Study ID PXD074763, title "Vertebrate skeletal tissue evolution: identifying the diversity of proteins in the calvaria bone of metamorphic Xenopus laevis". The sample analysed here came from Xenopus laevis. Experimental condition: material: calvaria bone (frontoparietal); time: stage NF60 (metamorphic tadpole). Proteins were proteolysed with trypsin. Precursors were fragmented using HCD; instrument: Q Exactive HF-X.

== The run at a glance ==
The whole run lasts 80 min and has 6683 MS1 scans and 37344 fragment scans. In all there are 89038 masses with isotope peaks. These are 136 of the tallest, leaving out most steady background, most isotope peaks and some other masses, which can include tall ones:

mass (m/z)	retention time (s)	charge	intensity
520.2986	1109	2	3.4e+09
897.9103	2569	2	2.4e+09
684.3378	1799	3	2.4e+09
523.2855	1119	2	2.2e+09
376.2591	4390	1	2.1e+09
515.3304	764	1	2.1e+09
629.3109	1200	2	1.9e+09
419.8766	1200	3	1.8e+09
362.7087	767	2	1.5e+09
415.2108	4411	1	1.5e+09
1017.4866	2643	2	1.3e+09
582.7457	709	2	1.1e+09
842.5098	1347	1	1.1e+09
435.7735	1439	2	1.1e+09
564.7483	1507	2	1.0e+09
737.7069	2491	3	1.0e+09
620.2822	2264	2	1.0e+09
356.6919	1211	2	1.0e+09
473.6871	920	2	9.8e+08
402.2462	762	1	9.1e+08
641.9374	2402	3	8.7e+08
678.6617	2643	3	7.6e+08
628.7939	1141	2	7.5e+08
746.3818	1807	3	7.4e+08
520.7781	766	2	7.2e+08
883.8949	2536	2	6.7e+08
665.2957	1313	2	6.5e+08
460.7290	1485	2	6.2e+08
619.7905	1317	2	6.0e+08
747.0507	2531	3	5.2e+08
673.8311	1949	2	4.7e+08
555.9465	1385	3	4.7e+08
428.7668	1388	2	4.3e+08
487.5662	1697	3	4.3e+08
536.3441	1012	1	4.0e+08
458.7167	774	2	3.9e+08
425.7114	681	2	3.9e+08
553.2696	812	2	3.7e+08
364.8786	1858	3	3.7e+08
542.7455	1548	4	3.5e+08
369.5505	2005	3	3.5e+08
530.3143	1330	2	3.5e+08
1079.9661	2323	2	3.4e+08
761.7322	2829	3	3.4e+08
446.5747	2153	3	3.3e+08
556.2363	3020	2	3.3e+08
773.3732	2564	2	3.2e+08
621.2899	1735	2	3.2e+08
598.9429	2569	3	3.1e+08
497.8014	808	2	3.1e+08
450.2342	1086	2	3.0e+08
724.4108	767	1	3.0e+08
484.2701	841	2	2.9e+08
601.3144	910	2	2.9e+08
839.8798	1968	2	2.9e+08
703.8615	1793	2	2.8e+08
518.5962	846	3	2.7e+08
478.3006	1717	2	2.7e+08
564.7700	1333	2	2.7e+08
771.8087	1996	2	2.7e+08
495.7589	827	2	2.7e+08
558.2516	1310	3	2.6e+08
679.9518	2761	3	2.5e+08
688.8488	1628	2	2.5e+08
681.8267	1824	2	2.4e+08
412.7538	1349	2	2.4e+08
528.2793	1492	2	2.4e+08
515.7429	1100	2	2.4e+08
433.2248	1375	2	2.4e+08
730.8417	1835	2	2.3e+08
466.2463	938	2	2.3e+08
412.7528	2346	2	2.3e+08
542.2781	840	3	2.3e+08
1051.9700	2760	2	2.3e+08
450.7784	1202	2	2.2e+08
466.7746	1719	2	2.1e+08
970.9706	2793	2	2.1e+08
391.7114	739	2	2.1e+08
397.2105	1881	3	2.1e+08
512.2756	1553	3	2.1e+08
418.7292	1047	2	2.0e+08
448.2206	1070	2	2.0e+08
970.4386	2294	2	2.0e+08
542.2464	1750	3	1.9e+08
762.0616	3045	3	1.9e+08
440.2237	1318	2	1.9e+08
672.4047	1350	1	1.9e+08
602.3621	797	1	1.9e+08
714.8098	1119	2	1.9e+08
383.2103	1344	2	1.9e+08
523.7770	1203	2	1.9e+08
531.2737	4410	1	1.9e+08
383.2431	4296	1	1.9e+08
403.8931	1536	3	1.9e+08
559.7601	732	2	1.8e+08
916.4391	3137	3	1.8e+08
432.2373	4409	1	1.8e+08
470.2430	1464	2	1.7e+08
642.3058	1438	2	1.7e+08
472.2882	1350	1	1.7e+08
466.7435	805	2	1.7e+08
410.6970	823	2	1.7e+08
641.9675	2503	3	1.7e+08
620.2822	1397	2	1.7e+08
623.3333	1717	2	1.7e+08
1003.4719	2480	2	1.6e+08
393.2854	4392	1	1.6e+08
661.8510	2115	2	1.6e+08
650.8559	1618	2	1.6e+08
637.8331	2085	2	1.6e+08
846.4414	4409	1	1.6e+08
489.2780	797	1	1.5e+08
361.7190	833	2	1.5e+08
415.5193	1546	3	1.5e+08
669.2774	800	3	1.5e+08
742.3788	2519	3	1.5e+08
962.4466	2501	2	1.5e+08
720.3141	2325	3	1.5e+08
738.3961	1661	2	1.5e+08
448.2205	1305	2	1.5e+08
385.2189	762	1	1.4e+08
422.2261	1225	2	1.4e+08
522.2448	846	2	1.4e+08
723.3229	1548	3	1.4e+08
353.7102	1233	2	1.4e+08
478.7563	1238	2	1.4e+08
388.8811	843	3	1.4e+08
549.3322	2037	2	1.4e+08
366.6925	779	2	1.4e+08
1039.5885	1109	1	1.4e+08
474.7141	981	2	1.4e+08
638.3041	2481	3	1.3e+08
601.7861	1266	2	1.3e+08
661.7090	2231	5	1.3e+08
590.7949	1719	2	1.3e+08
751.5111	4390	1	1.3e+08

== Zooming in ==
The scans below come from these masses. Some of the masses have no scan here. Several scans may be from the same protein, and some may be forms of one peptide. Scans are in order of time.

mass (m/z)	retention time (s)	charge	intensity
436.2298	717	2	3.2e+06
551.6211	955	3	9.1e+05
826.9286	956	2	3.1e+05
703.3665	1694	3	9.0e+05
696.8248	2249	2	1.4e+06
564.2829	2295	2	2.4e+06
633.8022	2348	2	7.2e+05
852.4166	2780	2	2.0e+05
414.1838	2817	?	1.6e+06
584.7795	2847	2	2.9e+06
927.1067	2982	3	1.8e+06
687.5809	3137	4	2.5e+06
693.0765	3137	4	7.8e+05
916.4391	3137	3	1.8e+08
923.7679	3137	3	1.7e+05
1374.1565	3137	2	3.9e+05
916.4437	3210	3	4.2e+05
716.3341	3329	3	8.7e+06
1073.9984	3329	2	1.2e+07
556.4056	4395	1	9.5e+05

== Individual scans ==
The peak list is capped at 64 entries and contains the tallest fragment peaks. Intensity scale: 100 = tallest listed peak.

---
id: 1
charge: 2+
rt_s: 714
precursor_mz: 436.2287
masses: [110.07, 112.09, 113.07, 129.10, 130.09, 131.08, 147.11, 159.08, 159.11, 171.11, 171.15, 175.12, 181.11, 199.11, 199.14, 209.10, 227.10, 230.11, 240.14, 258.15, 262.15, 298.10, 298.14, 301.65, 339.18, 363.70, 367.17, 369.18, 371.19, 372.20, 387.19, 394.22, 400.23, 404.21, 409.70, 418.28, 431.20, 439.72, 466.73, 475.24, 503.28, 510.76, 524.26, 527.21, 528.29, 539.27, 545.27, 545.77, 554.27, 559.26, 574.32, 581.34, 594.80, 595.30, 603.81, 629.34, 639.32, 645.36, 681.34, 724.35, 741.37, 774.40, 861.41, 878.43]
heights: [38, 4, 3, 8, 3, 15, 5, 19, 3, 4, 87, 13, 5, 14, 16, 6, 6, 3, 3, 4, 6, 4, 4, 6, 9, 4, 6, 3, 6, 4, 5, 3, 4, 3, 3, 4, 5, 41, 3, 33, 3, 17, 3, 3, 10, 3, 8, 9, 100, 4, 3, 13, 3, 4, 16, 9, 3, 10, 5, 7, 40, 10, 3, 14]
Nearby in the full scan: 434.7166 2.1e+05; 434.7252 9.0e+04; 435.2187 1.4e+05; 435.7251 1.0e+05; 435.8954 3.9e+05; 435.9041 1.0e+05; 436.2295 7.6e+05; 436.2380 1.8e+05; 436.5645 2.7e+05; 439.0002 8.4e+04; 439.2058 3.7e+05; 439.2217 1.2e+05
Annotated peaks:
* 147.11 = y(1)
* 404.21 = y(3)
* 503.28 = y(4)
* 574.32 = y(5)
* 645.36 = y(6)
* 774.40 = y(7)
* 227.10 = b(2)
* 298.14 = b(3)
* 369.18 = b(4)
* 129.10 = y(1)-H2O
* 130.09 = y(1)-NH3
* 258.15 = y(2)-H2O
* 387.19 = y(3)-NH3
* 199.11 = a(2)
Sequences that fit: {"PEAAVQEK": "fairly confident, 90%"}
From: Cystatin domain-containing protein (XELAEV_18029648mg, A0A974HHY9)

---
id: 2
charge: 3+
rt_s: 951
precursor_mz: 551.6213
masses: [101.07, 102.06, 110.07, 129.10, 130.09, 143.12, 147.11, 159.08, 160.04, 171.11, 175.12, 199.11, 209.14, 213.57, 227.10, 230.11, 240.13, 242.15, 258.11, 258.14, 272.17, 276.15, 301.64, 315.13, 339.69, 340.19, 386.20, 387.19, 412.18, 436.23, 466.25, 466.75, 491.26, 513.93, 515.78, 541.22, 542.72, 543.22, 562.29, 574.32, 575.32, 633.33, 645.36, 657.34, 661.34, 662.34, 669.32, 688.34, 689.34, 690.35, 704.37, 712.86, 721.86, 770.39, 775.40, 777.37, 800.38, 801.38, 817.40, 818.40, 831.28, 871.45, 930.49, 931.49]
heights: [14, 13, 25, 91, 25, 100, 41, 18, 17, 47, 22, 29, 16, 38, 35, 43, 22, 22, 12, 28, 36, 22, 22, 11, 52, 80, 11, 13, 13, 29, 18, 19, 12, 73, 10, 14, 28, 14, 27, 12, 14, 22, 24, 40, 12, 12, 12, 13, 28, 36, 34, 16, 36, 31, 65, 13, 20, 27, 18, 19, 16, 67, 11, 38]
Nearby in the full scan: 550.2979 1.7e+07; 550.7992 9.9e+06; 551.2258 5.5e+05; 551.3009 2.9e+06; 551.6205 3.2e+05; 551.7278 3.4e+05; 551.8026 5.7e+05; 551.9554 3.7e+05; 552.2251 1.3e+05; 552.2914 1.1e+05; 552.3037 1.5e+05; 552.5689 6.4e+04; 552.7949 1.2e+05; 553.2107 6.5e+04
Against scan 1, the neutral mass is about 781.40 Da heavier. Shared peaks include scan 1's y(1), y(5) and y(6).
Annotated peaks:
* 147.11 = y(1)
* 276.15 = y(2)
* 574.32 = y(5)
* 645.36 = y(6)
* 871.45 = y(8)
* 436.23 = y(8)^2
* 657.34 = y(12)^2
* 721.86 = y(13)^2
* 770.39 = y(14)^2
* 513.93 = y(14)^3
* 340.19 = b(3)
* 689.34 = b(13)^2
* 129.10 = y(1)-H2O
* 130.09 = y(1)-NH3
* 258.14 = y(2)-H2O
* 386.20 = y(3)-H2O
* 387.19 = y(3)-NH3
* 712.86 = y(13)-H2O^2
* 242.15 = internal AAV
* 315.13 = internal EGQ
* 412.18 = internal PEGQ
* 541.22 = internal PEGQE
* 669.32 = internal PEGQEK
* 101.07 = Imm-Q
* 102.06 = Imm-E
Sequences that fit: {"IPEGQEKPEAAVQEK": "confident, 99%"}
From: Cystatin domain-containing protein (XELAEV_18029648mg, A0A974HHY9)

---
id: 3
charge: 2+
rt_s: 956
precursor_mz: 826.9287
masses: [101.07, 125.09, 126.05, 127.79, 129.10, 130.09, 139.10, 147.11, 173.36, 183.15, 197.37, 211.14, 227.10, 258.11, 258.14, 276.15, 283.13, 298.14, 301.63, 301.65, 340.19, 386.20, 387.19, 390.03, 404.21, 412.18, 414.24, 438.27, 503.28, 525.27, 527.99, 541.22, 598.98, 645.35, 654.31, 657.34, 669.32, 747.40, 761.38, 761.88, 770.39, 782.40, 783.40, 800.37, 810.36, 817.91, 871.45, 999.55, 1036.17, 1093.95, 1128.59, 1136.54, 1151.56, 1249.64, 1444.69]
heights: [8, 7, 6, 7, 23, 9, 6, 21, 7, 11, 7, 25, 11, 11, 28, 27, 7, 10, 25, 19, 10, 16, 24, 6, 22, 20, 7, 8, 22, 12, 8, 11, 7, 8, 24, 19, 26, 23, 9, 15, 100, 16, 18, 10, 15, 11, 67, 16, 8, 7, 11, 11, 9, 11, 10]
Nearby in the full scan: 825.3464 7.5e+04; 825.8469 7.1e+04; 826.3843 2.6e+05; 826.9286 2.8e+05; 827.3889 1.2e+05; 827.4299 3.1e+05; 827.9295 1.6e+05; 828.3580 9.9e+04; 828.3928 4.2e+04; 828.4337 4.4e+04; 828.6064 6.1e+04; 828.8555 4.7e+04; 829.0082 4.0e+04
Same neutral mass as scan 2, at another charge and at about the same time. Shared peaks include that scan's b(3), y(1), y(2), y(6), y(8), y(12)^2 and y(14)^2.
Annotated peaks:
* 147.11 = y(1)
* 276.15 = y(2)
* 404.21 = y(3)
* 503.28 = y(4)
* 645.35 = y(6)
* 871.45 = y(8)
* 999.55 = y(9)
* 1128.59 = y(10)
* 657.34 = y(12)^2
* 770.39 = y(14)^2
* 211.14 = b(2)
* 340.19 = b(3)
* 525.27 = b(5)
* 654.31 = b(6)
* 782.40 = b(7)
* 1249.64 = b(12)
* 129.10 = y(1)-H2O
* 130.09 = y(1)-NH3
* 258.14 = y(2)-H2O
* 386.20 = y(3)-H2O
* 387.19 = y(3)-NH3
* 761.38 = y(14)-H2O^2
* 761.88 = y(14)-NH3^2
* 183.15 = a(2)
* 817.91 = parent-H2O^2
* 227.10 = internal PE
* 258.11 = internal QE
* 298.14 = internal PEA
* 412.18 = internal PEGQ
* 541.22 = internal PEGQE
* 669.32 = internal PEGQEK
* 101.07 = Imm-Q
Sequences that fit: {"IPEGQEKPEAAVQEK": "confident, 99%"}
From: Cystatin domain-containing protein (XELAEV_18029648mg, A0A974HHY9)

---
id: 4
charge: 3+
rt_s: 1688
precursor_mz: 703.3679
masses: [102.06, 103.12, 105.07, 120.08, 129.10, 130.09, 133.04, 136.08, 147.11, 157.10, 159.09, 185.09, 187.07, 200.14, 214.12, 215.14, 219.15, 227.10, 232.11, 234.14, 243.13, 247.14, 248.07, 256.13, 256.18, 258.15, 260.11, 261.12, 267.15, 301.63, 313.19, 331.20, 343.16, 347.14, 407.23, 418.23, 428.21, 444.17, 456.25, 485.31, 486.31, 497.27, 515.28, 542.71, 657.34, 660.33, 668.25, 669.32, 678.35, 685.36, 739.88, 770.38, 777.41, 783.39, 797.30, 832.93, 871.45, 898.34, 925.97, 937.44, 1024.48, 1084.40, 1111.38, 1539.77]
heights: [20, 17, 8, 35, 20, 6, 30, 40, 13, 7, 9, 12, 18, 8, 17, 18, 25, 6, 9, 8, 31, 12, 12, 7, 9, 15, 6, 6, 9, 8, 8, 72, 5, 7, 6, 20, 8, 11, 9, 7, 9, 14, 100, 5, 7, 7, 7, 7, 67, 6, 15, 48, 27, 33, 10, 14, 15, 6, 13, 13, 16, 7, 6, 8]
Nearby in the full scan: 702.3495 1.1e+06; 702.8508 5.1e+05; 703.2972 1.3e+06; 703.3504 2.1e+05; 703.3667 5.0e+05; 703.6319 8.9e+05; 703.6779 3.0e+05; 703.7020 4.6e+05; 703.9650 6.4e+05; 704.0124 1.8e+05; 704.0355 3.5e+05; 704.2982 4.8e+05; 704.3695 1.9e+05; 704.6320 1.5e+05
Relative to scan 3, this peptide measures about 455.24 Da heavier. The peaks in common include that scan's y(1), y(8), y(12)^2 and y(14)^2.
Annotated peaks:
* 147.11 = y(1)
* 871.45 = y(8)
* 657.34 = y(12)^2
* 1539.77 = y(14)
* 770.38 = y(14)^2
* 243.13 = b(2)
* 456.25 = b(4)
* 129.10 = y(1)-H2O
* 130.09 = y(1)-NH3
* 258.15 = y(2)-H2O
* 777.41 = b(7)-H2O
* 215.14 = a(2)
* 102.06 = Imm-E
Sequences that fit: {"IEVNIPEGQEKPEAAVQEK": "fairly confident, 90%"}
From: Cystatin domain-containing protein (XELAEV_18029648mg, A0A974HHY9)

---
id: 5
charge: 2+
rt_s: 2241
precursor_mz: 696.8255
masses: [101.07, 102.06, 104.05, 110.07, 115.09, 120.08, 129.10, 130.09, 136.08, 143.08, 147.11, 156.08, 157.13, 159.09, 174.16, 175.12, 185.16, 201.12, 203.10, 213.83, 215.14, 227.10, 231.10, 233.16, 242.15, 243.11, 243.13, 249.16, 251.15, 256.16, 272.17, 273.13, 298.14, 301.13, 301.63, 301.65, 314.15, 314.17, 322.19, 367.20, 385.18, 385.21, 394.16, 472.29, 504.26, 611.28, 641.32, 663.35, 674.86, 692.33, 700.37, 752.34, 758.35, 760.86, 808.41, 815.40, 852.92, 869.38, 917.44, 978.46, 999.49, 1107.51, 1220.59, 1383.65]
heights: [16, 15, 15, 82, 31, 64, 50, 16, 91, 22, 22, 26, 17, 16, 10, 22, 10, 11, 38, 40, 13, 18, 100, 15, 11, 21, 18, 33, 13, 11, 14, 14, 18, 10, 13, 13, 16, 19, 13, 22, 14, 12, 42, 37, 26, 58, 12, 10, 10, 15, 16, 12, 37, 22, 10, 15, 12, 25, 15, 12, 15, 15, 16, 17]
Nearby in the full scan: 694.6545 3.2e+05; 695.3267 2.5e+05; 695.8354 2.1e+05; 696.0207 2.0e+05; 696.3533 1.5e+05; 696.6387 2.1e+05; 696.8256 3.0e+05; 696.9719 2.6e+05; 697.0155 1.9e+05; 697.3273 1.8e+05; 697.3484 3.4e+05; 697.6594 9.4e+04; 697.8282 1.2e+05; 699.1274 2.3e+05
Annotated peaks:
* 156.08 = y(1)
* 243.11 = y(2)
* 314.15 = y(3)
* 385.18 = y(4)
* 611.28 = y(6)
* 758.35 = y(7)
* 999.49 = y(9)
* 231.10 = b(2)
* 394.16 = b(3)
* 869.38 = y(8)-NH3
* 203.10 = a(2)
* 115.09 = internal AA-CO
* 143.08 = internal AA
* 227.10 = internal PE
* 242.15 = internal IQ
* 298.14 = internal PEA
* 101.07 = Imm-Q
* 102.06 = Imm-E
* 110.07 = Imm-H
* 120.08 = Imm-F
* 136.08 = Imm-Y
Sequences that fit: {"TEYIQFPEAASH": "confident, 99%"}
From: Cystatin domain-containing protein (XELAEV_18029648mg, A0A974HHY9)

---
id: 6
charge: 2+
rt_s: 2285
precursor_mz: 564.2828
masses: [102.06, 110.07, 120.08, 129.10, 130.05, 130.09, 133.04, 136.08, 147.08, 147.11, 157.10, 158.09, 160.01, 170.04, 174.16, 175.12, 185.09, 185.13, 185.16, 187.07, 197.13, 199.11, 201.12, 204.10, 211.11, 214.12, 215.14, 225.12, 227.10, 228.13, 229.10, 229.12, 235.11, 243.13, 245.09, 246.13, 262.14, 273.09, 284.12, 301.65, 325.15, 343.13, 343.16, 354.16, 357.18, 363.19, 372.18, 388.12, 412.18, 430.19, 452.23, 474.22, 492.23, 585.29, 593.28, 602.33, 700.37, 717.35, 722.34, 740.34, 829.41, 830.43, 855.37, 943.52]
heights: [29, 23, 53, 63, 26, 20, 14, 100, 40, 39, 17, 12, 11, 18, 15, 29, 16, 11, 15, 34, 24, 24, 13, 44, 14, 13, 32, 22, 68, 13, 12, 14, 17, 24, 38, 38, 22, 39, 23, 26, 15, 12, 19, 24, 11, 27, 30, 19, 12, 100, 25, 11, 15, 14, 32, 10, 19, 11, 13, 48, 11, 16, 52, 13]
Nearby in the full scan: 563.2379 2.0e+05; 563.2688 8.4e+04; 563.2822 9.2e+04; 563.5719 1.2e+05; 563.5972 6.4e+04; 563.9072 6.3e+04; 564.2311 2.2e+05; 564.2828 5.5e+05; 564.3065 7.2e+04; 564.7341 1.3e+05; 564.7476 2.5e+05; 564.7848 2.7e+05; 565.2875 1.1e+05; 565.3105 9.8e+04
Annotated peaks:
* 147.08 = y(1)
* 204.10 = y(2)
* 430.19 = y(4)
* 243.13 = b(2)
* 372.18 = b(3)
* 585.29 = b(5)
* 130.05 = y(1)-NH3
* 187.07 = y(2)-NH3
* 412.18 = y(4)-H2O
* 225.12 = b(2)-H2O
* 354.16 = b(3)-H2O
* 102.06 = a(1)
* 215.14 = a(2)
* 284.12 = internal PEG
* 325.15 = internal EVN-H2O
* 343.16 = internal EVN
Sequences that fit: {"EIEVNIPEGQ": "confident, 99%"}
From: Cystatin domain-containing protein (XELAEV_18029648mg, A0A974HHY9)

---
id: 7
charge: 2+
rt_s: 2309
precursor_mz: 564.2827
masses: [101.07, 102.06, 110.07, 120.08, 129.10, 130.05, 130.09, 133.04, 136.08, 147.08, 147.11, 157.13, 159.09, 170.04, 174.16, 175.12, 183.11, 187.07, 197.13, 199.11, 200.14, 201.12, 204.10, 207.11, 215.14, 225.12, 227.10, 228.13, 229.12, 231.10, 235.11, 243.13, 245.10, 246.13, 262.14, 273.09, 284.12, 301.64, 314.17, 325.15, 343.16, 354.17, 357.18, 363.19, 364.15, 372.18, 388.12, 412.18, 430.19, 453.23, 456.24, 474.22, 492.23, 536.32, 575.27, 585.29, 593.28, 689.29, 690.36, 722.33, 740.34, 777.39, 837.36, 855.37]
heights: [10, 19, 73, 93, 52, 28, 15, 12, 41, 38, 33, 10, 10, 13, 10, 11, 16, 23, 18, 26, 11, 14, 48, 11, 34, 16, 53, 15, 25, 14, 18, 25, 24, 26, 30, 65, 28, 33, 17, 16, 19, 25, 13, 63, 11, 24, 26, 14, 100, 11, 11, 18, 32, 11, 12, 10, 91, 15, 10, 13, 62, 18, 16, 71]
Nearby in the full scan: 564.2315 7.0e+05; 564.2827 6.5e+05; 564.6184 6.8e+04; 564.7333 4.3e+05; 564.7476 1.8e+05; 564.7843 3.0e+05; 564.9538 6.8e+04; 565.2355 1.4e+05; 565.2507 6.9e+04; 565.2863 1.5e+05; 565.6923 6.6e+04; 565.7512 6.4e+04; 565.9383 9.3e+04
Same precursor as scan 6 and at about the same time. Shared peaks include that scan's b(2), b(3), b(5), y(1), y(2) and y(4).
Annotated peaks:
* 147.08 = y(1)
* 204.10 = y(2)
* 430.19 = y(4)
* 243.13 = b(2)
* 372.18 = b(3)
* 585.29 = b(5)
* 130.05 = y(1)-NH3
* 187.07 = y(2)-NH3
* 412.18 = y(4)-H2O
* 225.12 = b(2)-H2O
* 354.17 = b(3)-H2O
* 453.23 = b(4)-H2O
* 102.06 = a(1)
* 215.14 = a(2)
* 284.12 = internal PEG
* 325.15 = internal EVN-H2O
* 343.16 = internal EVN
* 456.24 = internal IEVN
* 101.07 = Imm-Q
Sequences that fit: {"EIEVNIPEGQ": "confident, 99%"}
From: Cystatin domain-containing protein (XELAEV_18029648mg, A0A974HHY9)

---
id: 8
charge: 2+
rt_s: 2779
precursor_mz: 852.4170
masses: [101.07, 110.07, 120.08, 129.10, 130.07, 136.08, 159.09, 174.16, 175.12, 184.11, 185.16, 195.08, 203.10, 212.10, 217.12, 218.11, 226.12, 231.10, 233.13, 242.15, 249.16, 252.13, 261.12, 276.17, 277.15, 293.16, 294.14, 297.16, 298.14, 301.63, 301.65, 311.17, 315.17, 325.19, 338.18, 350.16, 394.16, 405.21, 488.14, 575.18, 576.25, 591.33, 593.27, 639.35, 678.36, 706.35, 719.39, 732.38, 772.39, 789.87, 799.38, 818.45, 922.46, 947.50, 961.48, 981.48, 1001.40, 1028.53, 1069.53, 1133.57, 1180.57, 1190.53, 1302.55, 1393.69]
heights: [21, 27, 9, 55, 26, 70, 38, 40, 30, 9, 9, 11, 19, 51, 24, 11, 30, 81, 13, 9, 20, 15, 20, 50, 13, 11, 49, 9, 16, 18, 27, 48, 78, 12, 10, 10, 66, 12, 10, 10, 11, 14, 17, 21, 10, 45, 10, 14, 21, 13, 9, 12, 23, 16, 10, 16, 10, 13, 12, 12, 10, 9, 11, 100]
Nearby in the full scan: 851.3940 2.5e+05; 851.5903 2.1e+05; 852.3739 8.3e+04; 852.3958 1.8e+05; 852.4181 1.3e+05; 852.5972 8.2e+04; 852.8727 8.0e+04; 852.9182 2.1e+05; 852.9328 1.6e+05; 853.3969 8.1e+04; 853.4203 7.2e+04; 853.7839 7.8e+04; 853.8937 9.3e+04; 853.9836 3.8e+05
Relative to scan 5, the neutral mass is about 311.18 Da heavier. Recurring here: scan 5's b(2) and b(3). Moved by the same mass: that scan's y(6) to 922.46 (y(9) here), y(7) to 1069.53 (y(10) here).
Annotated peaks:
* 217.12 = y(2)
* 922.46 = y(9)
* 1069.53 = y(10)
* 231.10 = b(2)
* 394.16 = b(3)
* 678.36 = y(7)-H2O
* 1180.57 = y(11)-NH3
* 203.10 = a(2)
* 298.14 = internal PEA
* 338.18 = internal SHL
* 405.21 = internal YIQ
* 593.27 = internal PEAASH
* 101.07 = Imm-Q
* 110.07 = Imm-H
* 120.08 = Imm-F
* 136.08 = Imm-Y
Sequences that fit: {"TEYIQFPEAASHLPT": "leaning, 70%"}
From: Cystatin domain-containing protein (XELAEV_18029648mg, A0A974HHY9), if the peptide is right

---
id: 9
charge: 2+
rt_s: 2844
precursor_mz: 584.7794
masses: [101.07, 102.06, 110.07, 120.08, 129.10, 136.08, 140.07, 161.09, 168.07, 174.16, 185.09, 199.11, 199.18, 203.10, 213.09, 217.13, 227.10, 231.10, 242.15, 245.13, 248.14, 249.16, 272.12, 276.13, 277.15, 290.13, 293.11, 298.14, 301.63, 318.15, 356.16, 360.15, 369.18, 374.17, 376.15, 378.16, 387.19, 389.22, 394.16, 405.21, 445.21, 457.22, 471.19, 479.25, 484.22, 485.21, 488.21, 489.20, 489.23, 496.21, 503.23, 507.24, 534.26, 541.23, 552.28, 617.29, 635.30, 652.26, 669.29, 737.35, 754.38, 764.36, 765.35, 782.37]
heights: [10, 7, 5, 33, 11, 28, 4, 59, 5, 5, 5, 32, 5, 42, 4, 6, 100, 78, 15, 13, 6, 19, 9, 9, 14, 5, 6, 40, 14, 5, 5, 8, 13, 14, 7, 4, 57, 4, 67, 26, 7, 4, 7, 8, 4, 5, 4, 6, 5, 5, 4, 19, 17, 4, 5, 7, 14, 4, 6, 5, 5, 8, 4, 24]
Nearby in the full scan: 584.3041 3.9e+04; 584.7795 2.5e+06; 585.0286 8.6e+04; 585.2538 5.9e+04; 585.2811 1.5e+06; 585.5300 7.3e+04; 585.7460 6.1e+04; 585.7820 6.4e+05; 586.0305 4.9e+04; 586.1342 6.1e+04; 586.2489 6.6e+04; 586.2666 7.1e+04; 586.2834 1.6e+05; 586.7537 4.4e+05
Relative to scan 5, this peptide measures about 224.09 Da lighter. Shared peaks include that scan's b(2) and b(3). Shifted by that mass: that scan's y(4) to 161.09 (y(2) here), y(6) to 387.19 (y(4) here), y(7) to 534.26 (y(5) here).
Annotated peaks:
* 161.09 = y(2)
* 290.13 = y(3)
* 387.19 = y(4)
* 534.26 = y(5)
* 231.10 = b(2)
* 394.16 = b(3)
* 507.24 = b(4)
* 635.30 = b(5)
* 782.37 = b(6)
* 272.12 = y(3)-H2O
* 369.18 = y(4)-H2O
* 213.09 = b(2)-H2O
* 376.15 = b(3)-H2O
* 489.23 = b(4)-H2O
* 617.29 = b(5)-H2O
* 764.36 = b(6)-H2O
* 765.35 = b(6)-NH3
* 203.10 = a(2)
* 479.25 = a(4)
* 754.38 = a(6)
* 199.11 = internal PE-CO
* 217.13 = internal FP-CO
* 227.10 = internal PE
* 242.15 = internal IQ
* 245.13 = internal FP
* 248.14 = internal QF-CO
* 249.16 = internal YI-CO
* 276.13 = internal QF
* 277.15 = internal YI
* 293.11 = internal EY
* 298.14 = internal PEA
* 356.16 = internal FPE-H2O
* 374.17 = internal FPE
* 389.22 = internal IQF
* 405.21 = internal YIQ
* 445.21 = internal FPEA
* 552.28 = internal YIQF
* 101.07 = Imm-Q
* 102.06 = Imm-E
* 120.08 = Imm-F
* 136.08 = Imm-Y
Sequences that fit: {"TEYIQFPEAA": "confident, 99%"}
From: Cystatin domain-containing protein (XELAEV_18029648mg, A0A974HHY9)

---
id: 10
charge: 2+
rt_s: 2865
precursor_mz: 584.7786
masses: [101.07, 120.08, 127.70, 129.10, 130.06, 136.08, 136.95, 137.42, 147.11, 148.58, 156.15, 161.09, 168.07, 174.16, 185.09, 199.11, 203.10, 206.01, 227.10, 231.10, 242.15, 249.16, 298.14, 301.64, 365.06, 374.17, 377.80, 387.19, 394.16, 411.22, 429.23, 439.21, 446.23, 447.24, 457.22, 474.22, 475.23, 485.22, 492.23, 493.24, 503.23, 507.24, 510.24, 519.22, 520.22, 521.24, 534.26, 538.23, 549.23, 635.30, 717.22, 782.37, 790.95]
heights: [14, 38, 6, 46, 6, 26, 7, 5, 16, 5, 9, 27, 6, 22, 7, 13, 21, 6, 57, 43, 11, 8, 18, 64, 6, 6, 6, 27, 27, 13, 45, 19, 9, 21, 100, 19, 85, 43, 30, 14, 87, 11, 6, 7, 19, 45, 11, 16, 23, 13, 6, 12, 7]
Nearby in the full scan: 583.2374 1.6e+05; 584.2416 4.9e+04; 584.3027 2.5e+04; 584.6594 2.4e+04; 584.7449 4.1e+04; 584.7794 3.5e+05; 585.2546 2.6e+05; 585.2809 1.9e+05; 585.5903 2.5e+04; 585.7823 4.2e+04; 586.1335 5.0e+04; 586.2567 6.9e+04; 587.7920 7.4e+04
The same precursor as scan 9 and at about the same time. Recurring here: that scan's b(2), b(3), b(4), b(5), b(6), y(2), y(4) and y(5).
Annotated peaks:
* 161.09 = y(2)
* 387.19 = y(4)
* 534.26 = y(5)
* 231.10 = b(2)
* 394.16 = b(3)
* 507.24 = b(4)
* 635.30 = b(5)
* 782.37 = b(6)
* 203.10 = a(2)
* 298.14 = internal PEA
* 374.17 = internal FPE
* 101.07 = Imm-Q
* 120.08 = Imm-F
* 136.08 = Imm-Y
Sequences that fit: {"TEYIQFPEAA": "confident, 99%"}
From: Cystatin domain-containing protein (XELAEV_18029648mg, A0A974HHY9)

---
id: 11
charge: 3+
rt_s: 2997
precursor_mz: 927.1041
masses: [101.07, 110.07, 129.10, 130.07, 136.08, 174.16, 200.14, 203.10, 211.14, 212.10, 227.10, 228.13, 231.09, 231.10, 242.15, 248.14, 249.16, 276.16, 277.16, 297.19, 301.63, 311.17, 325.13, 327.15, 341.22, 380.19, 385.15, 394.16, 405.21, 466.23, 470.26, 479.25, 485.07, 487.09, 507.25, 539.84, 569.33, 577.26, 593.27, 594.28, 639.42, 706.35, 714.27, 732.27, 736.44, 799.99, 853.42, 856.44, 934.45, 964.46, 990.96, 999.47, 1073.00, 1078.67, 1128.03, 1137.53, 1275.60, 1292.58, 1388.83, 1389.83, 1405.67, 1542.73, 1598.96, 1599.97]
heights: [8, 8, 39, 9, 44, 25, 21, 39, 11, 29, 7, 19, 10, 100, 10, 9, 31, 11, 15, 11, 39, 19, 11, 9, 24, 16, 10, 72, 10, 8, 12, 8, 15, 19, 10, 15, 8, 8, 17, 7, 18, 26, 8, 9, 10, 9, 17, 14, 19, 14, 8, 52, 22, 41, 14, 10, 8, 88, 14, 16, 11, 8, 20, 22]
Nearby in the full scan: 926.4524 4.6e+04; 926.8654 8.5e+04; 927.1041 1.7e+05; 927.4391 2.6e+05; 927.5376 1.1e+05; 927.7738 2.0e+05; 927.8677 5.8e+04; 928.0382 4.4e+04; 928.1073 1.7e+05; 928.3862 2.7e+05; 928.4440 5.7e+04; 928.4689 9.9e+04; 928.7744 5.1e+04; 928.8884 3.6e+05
Against scan 5, the neutral mass is about 1386.65 Da heavier. The peaks in common include scan 5's b(2) and b(3). Moved by the same mass: that scan's y(1) to 1542.73 (y(12) here).
Annotated peaks:
* 276.16 = y(2)
* 203.10 = y(3)^2
* 934.45 = y(7)
* 1292.58 = y(10)
* 1405.67 = y(11)
* 1542.73 = y(12)
* 999.47 = y(17)^2
* 1073.00 = y(18)^2
* 231.10 = b(2)
* 394.16 = b(3)
* 507.25 = b(4)
* 129.10 = y(1)-H2O
* 130.07 = y(2)-NH3^2
* 990.96 = y(17)-NH3^2
* 1128.03 = y(19)-H2O^2
* 479.25 = a(4)
* 211.14 = internal LP
* 227.10 = internal PE
* 242.15 = internal IQ
* 249.16 = internal YI-CO
* 277.16 = internal YI
* 405.21 = internal YIQ
* 593.27 = internal PEAASH
* 101.07 = Imm-Q
* 110.07 = Imm-H
* 136.08 = Imm-Y
Sequences that fit: {"TEYIQFPEAASHLPTC(+57.02)PW(+31.99)TIEEK": "leaning, 80%"}
From: Cystatin domain-containing protein (XELAEV_18029648mg, A0A974HHY9), if the peptide is right

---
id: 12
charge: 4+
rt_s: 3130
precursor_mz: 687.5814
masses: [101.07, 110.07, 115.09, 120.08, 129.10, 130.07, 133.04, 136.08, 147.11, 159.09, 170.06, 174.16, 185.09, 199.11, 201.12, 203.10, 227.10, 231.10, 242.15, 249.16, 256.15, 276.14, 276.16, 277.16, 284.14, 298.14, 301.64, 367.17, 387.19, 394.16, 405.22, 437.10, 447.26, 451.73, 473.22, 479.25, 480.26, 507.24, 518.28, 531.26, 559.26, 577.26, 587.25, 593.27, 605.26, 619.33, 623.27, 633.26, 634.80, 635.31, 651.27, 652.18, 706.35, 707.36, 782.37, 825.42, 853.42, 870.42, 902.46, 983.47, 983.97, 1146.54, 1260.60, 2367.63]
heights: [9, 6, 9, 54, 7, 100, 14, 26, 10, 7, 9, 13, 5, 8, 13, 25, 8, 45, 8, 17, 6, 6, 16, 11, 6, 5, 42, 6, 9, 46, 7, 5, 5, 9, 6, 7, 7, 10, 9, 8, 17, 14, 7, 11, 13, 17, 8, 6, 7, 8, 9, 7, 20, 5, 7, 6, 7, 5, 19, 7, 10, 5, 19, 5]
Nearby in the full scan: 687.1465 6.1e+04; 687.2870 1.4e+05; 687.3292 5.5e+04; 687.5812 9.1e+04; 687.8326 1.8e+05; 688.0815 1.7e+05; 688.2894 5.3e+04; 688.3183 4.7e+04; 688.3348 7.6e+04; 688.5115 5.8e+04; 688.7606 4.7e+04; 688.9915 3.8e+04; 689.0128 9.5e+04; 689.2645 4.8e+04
Compared with scan 9, the neutral mass is about 1578.75 Da heavier. Shared peaks include scan 9's b(2), b(3), b(4), b(5) and b(6).
Annotated peaks:
* 147.11 = y(1)
* 276.16 = y(2)
* 203.10 = y(3)^2
* 518.28 = y(4)
* 619.33 = y(5)
* 902.46 = y(7)
* 451.73 = y(7)^2
* 1260.60 = y(10)
* 870.42 = y(15)^2
* 983.47 = y(17)^2
* 231.10 = b(2)
* 394.16 = b(3)
* 507.24 = b(4)
* 635.31 = b(5)
* 782.37 = b(6)
* 129.10 = y(1)-H2O
* 387.19 = y(3)-H2O
* 479.25 = a(4)
* 199.11 = internal PT
* 227.10 = internal PE
* 242.15 = internal IQ
* 249.16 = internal YI-CO
* 256.15 = internal PW-CO
* 276.14 = internal QF
* 277.16 = internal YI
* 284.14 = internal PW
* 298.14 = internal PEA
* 367.17 = internal AASH
* 405.22 = internal YIQ
* 473.22 = internal TIEE
* 593.27 = internal PEAASH
* 101.07 = Imm-Q
* 110.07 = Imm-H
* 120.08 = Imm-F
* 133.04 = Imm-C(cam)
* 136.08 = Imm-Y
* 159.09 = Imm-W
* 983.97 = y(17)^2 M+1
Sequences that fit: {"TEYIQFPEAASHLPTC(+57.02)PWTIEEK": "confident, 99%"}
From: Cystatin domain-containing protein (XELAEV_18029648mg, A0A974HHY9)

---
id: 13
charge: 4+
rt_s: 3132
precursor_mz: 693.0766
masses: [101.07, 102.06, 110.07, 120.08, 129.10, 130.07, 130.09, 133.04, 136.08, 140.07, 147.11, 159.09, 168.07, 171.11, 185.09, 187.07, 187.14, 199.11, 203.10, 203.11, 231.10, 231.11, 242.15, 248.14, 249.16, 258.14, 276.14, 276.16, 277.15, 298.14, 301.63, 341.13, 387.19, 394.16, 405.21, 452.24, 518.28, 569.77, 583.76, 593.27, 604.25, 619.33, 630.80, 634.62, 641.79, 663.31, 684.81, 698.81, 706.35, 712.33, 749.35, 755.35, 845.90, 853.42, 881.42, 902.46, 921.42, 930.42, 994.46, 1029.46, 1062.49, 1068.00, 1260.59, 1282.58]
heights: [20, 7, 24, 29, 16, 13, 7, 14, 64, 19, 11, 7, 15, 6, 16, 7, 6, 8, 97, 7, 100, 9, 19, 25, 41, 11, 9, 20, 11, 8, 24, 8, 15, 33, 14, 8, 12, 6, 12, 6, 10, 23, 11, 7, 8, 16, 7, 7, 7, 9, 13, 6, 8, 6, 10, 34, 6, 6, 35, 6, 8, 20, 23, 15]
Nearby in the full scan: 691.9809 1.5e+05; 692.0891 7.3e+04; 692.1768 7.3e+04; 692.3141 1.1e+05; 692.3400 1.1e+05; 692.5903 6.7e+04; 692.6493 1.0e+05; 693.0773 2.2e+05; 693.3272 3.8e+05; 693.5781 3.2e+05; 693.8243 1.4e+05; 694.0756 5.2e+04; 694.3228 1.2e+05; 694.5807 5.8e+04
Compared with scan 12, the neutral mass is about 21.98 Da heavier. The peaks in common include scan 12's b(3), y(1), y(2), y(3)^2, y(4), y(5), y(7) and y(10). Shifted by that mass, divided by the ion's charge: scan 12's y(17)^2 to 994.46.
Annotated peaks:
* 147.11 = y(1)
* 276.16 = y(2)
* 203.10 = y(3)^2
* 518.28 = y(4)
* 619.33 = y(5)
* 902.46 = y(7)
* 1062.49 = y(8)
* 1260.59 = y(10)
* 630.80 = y(10)^2
* 994.46 = y(17)^2
* 663.31 = y(17)^3
* 1068.00 = y(18)^2
* 712.33 = y(18)^3
* 231.10 = b(2)
* 394.16 = b(3)
* 698.81 = b(12)^2
* 755.35 = b(13)^2
* 129.10 = y(1)-H2O
* 130.09 = y(1)-NH3
* 258.14 = y(2)-H2O
* 387.19 = y(3)-H2O
* 845.90 = b(15)-NH3^2
* 171.11 = internal PT-CO
* 199.11 = internal PT
* 242.15 = internal IQ
* 248.14 = internal QF-CO
* 249.16 = internal YI-CO
* 276.14 = internal QF
* 277.15 = internal YI
* 405.21 = internal YIQ
* 101.07 = Imm-Q
* 102.06 = Imm-E
* 110.07 = Imm-H
* 120.08 = Imm-F
* 133.04 = Imm-C(cam)
* 136.08 = Imm-Y
* 159.09 = Imm-W
Sequences that fit: {"TEYIQFPEAASHLPTC(+57.02)PWTIEEK + a sodium ion in place of a proton (+21.982 Da) (site open)": "fairly confident, 90%"}
From: Cystatin domain-containing protein (XELAEV_18029648mg, A0A974HHY9)

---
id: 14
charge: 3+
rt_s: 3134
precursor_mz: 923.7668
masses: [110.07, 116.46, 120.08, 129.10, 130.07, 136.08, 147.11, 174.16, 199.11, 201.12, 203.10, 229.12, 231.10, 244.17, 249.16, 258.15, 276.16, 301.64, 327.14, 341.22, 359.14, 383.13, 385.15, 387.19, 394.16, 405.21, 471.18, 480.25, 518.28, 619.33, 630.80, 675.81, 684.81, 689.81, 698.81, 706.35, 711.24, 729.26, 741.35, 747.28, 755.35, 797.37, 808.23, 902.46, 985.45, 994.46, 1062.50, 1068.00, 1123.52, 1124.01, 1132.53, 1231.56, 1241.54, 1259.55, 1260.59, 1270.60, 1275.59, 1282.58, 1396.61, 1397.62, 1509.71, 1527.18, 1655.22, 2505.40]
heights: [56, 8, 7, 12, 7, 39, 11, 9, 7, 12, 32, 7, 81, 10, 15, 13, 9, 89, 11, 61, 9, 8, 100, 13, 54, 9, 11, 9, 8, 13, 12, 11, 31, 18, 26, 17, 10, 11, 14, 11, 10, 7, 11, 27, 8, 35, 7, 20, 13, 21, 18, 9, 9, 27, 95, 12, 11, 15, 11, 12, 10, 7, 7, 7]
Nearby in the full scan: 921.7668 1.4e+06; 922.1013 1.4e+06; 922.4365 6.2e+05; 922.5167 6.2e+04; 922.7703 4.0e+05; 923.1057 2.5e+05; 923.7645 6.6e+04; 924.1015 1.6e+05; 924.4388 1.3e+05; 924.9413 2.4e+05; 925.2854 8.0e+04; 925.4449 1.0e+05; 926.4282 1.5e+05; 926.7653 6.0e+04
Same neutral mass as scan 13, at another charge and at about the same time. Recurring here: that scan's y(4), y(5), y(7), y(8), y(10), y(10)^2, y(17)^2 and y(18)^2.
Annotated peaks:
* 147.11 = y(1)
* 276.16 = y(2)
* 203.10 = y(3)^2
* 518.28 = y(4)
* 619.33 = y(5)
* 902.46 = y(7)
* 1062.50 = y(8)
* 1260.59 = y(10)
* 630.80 = y(10)^2
* 994.46 = y(17)^2
* 1068.00 = y(18)^2
* 231.10 = b(2)
* 394.16 = b(3)
* 1259.55 = b(11)
* 1396.61 = b(12)
* 698.81 = b(12)^2
* 1509.71 = b(13)
* 755.35 = b(13)^2
* 129.10 = y(1)-H2O
* 258.15 = y(2)-H2O
* 387.19 = y(3)-H2O
* 985.45 = y(17)-H2O^2
* 1123.52 = y(19)-NH3^2
* 1241.54 = b(11)-H2O
* 689.81 = b(12)-H2O^2
* 1231.56 = a(11)
* 199.11 = internal PT
* 359.14 = internal PTC(+57.02)
* 405.21 = internal YIQ
* 110.07 = Imm-H
* 120.08 = Imm-F
* 136.08 = Imm-Y
* 1124.01 = y(19)-NH3^2 M+1
* 1397.62 = b(12) M+1
Sequences that fit: {"TEYIQFPEAASHLPTC(+57.02)PWTIEEK plus a sodium ion in place of a proton (+21.982 Da), site not determined": "fairly confident, 90%"}
From: Cystatin domain-containing protein (XELAEV_18029648mg, A0A974HHY9)

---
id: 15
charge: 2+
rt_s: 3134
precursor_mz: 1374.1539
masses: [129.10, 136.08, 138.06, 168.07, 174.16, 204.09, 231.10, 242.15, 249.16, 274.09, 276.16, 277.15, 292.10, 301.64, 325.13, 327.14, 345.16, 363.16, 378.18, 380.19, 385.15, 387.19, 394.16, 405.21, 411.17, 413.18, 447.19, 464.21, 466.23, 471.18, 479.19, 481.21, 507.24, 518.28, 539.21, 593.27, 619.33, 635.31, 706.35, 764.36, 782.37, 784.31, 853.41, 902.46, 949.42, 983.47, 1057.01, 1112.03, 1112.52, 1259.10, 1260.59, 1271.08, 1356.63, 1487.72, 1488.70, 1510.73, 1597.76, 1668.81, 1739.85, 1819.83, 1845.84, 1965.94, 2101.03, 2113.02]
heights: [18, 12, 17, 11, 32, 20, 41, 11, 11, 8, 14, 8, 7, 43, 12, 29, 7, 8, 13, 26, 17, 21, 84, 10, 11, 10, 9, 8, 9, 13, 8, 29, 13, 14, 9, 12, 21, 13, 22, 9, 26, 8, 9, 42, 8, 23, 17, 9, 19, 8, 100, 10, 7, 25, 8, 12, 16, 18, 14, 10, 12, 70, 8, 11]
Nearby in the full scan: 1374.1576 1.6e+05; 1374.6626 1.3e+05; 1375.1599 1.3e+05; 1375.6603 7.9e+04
The same neutral mass as scan 12, in a different charge state and at about the same time. The peaks in common include that scan's b(5), b(6), y(2), y(4), y(5), y(7), y(10) and y(17)^2.
Annotated peaks:
* 276.16 = y(2)
* 518.28 = y(4)
* 619.33 = y(5)
* 902.46 = y(7)
* 1260.59 = y(10)
* 1510.73 = y(12)
* 1597.76 = y(13)
* 1668.81 = y(14)
* 1739.85 = y(15)
* 1965.94 = y(17)
* 983.47 = y(17)^2
* 2113.02 = y(18)
* 1057.01 = y(18)^2
* 1259.10 = y(21)^2
* 231.10 = b(2)
* 394.16 = b(3)
* 507.24 = b(4)
* 635.31 = b(5)
* 782.37 = b(6)
* 1487.72 = b(13)
* 1845.84 = b(16)
* 129.10 = y(1)-H2O
* 387.19 = y(3)-H2O
* 1112.03 = y(19)-H2O^2
* 1112.52 = y(19)-NH3^2
* 764.36 = b(6)-H2O
* 1356.63 = b(12)-H2O
* 242.15 = internal IQ
* 249.16 = internal YI-CO
* 277.15 = internal YI
* 405.21 = internal YIQ
* 593.27 = internal PEAASH
* 136.08 = Imm-Y
Sequences that fit: {"TEYIQFPEAASHLPTC(+57.02)PWTIEEK": "confident, 99%"}
From: Cystatin domain-containing protein (XELAEV_18029648mg, A0A974HHY9)

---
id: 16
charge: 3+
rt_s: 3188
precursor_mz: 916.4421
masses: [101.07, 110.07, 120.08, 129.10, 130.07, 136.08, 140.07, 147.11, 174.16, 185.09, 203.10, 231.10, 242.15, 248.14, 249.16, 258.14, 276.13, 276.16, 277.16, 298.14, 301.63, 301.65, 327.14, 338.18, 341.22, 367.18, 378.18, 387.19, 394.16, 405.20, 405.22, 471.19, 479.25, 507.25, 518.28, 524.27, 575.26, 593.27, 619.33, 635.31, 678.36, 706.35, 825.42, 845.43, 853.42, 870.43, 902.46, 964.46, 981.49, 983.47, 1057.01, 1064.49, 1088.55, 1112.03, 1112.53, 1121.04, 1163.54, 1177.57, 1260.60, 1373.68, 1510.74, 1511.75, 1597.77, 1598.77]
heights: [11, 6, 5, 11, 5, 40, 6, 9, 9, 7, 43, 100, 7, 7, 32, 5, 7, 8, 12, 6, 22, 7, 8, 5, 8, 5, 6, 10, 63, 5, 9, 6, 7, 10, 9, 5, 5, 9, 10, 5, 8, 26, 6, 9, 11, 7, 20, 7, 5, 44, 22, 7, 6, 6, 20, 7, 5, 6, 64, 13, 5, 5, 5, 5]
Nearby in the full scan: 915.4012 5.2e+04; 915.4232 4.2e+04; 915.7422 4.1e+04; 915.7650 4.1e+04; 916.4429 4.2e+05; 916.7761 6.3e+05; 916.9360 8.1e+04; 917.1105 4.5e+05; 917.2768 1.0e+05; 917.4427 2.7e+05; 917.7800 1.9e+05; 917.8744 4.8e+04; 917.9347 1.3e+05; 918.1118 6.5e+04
The same neutral mass as scan 12, in a different charge state. The peaks in common include that scan's y(2), y(3)^2, y(4), y(5), y(7), y(10), y(15)^2 and y(17)^2.
Annotated peaks:
* 147.11 = y(1)
* 276.16 = y(2)
* 405.20 = y(3)
* 203.10 = y(3)^2
* 518.28 = y(4)
* 619.33 = y(5)
* 902.46 = y(7)
* 1163.54 = y(9)
* 1260.60 = y(10)
* 1373.68 = y(11)
* 1510.74 = y(12)
* 1597.77 = y(13)
* 870.43 = y(15)^2
* 983.47 = y(17)^2
* 1057.01 = y(18)^2
* 1121.04 = y(19)^2
* 1177.57 = y(20)^2
* 231.10 = b(2)
* 394.16 = b(3)
* 507.25 = b(4)
* 635.31 = b(5)
* 129.10 = y(1)-H2O
* 258.14 = y(2)-H2O
* 387.19 = y(3)-H2O
* 301.65 = y(5)-NH3^2
* 1112.03 = y(19)-H2O^2
* 1112.53 = y(19)-NH3^2
* 479.25 = a(4)
* 242.15 = internal IQ
* 248.14 = internal QF-CO
* 249.16 = internal YI-CO
* 276.13 = internal QF
* 277.16 = internal YI
* 298.14 = internal PEA
* 338.18 = internal SHL
* 367.18 = internal AASH
* 405.22 = internal YIQ
* 593.27 = internal PEAASH
* 101.07 = Imm-Q
* 110.07 = Imm-H
* 120.08 = Imm-F
* 136.08 = Imm-Y
* 1511.75 = y(12) M+1
* 1598.77 = y(13) M+1
Sequences that fit: {"TEYIQFPEAASHLPTC(+57.02)PWTIEEK": "confident, 99%"}
From: Cystatin domain-containing protein (XELAEV_18029648mg, A0A974HHY9)

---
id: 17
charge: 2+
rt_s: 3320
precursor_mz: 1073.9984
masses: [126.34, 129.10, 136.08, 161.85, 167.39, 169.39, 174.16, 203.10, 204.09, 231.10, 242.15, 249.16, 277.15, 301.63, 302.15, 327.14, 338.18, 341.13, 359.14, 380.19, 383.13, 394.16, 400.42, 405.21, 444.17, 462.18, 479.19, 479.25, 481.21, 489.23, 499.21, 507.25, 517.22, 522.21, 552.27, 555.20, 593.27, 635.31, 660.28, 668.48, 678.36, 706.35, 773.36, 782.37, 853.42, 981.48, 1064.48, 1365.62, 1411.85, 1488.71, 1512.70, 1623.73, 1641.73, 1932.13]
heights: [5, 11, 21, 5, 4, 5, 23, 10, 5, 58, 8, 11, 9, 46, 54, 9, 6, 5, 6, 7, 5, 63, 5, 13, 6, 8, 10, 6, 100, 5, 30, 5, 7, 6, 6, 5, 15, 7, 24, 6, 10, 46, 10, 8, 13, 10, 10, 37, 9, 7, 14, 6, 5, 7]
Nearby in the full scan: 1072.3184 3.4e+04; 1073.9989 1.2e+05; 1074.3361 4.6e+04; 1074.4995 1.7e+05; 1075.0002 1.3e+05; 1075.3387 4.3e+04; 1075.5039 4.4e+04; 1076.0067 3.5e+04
Compared with scan 15, this peptide measures about 600.31 Da lighter. Shared peaks include scan 15's b(2), b(3), b(4), b(5) and b(6). Moved by the same mass: that scan's y(7) to 302.15 (y(2) here), y(10) to 660.28 (y(5) here), y(17) to 1365.62 (y(12) here), y(18) to 1512.70 (y(13) here).
Annotated peaks:
* 302.15 = y(2)
* 462.18 = y(3)
* 660.28 = y(5)
* 773.36 = y(6)
* 1365.62 = y(12)
* 1512.70 = y(13)
* 231.10 = b(2)
* 394.16 = b(3)
* 507.25 = b(4)
* 635.31 = b(5)
* 782.37 = b(6)
* 444.17 = y(3)-H2O
* 1623.73 = y(14)-NH3
* 489.23 = b(4)-H2O
* 203.10 = a(2)
* 479.25 = a(4)
* 338.18 = internal SHL
* 341.13 = internal PTC(+57.02)-H2O
* 359.14 = internal PTC(+57.02)
* 405.21 = internal YIQ
* 593.27 = internal PEAASH
* 136.08 = Imm-Y
Sequences that fit: {"TEYIQFPEAASHLPTC(+57.02)PW": "confident, 99%"}
From: Cystatin domain-containing protein (XELAEV_18029648mg, A0A974HHY9)

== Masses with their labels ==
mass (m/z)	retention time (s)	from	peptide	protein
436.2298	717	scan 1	PEAAVQEK	Cystatin domain-containing protein (A0A974HHY9)
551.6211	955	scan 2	IPEGQEKPEAAVQEK	Cystatin domain-containing protein (A0A974HHY9)
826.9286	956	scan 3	IPEGQEKPEAAVQEK	Cystatin domain-containing protein (A0A974HHY9)
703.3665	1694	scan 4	IEVNIPEGQEKPEAAVQEK	Cystatin domain-containing protein (A0A974HHY9)
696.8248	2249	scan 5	TEYIQFPEAASH	Cystatin domain-containing protein (A0A974HHY9)
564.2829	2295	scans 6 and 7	EIEVNIPEGQ	Cystatin domain-containing protein (A0A974HHY9)
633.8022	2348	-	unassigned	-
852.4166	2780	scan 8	TEYIQFPEAASHLPT (uncertain)	Cystatin domain-containing protein (A0A974HHY9), if the peptide is right
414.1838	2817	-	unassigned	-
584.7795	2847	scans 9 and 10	TEYIQFPEAA	Cystatin domain-containing protein (A0A974HHY9)
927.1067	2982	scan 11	TEYIQFPEAASHLPTC(+57.02)PW(+31.99)TIEEK (uncertain)	Cystatin domain-containing protein (A0A974HHY9), if the peptide is right
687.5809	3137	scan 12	TEYIQFPEAASHLPTC(+57.02)PWTIEEK	Cystatin domain-containing protein (A0A974HHY9)
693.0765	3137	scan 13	TEYIQFPEAASHLPTC(+57.02)PWTIEEK with a sodium ion in place of a proton (+21.982 Da); the site is not settled	Cystatin domain-containing protein (A0A974HHY9)
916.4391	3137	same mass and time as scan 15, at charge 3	TEYIQFPEAASHLPTC(+57.02)PWTIEEK	Cystatin domain-containing protein (A0A974HHY9)
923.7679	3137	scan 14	TEYIQFPEAASHLPTC(+57.02)PWTIEEK plus a sodium ion in place of a proton (+21.982 Da), site not determined	Cystatin domain-containing protein (A0A974HHY9)
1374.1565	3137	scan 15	TEYIQFPEAASHLPTC(+57.02)PWTIEEK	Cystatin domain-containing protein (A0A974HHY9)
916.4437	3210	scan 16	TEYIQFPEAASHLPTC(+57.02)PWTIEEK	Cystatin domain-containing protein (A0A974HHY9)
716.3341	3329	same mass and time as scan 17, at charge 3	TEYIQFPEAASHLPTC(+57.02)PW	Cystatin domain-containing protein (A0A974HHY9)
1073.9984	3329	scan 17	TEYIQFPEAASHLPTC(+57.02)PW	Cystatin domain-containing protein (A0A974HHY9)
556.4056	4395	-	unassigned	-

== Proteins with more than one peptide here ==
- Scans 1, 2, 3, 4, 5, 6, 7, 9, 10, 12, 13, 14, 15, 16 and 17: 8 peptides of Cystatin domain-containing protein (XELAEV_18029648mg, A0A974HHY9). These scans cover residues 291-310 and 439-461 of its 472 residues. Scans 8 and 11 may belong here too.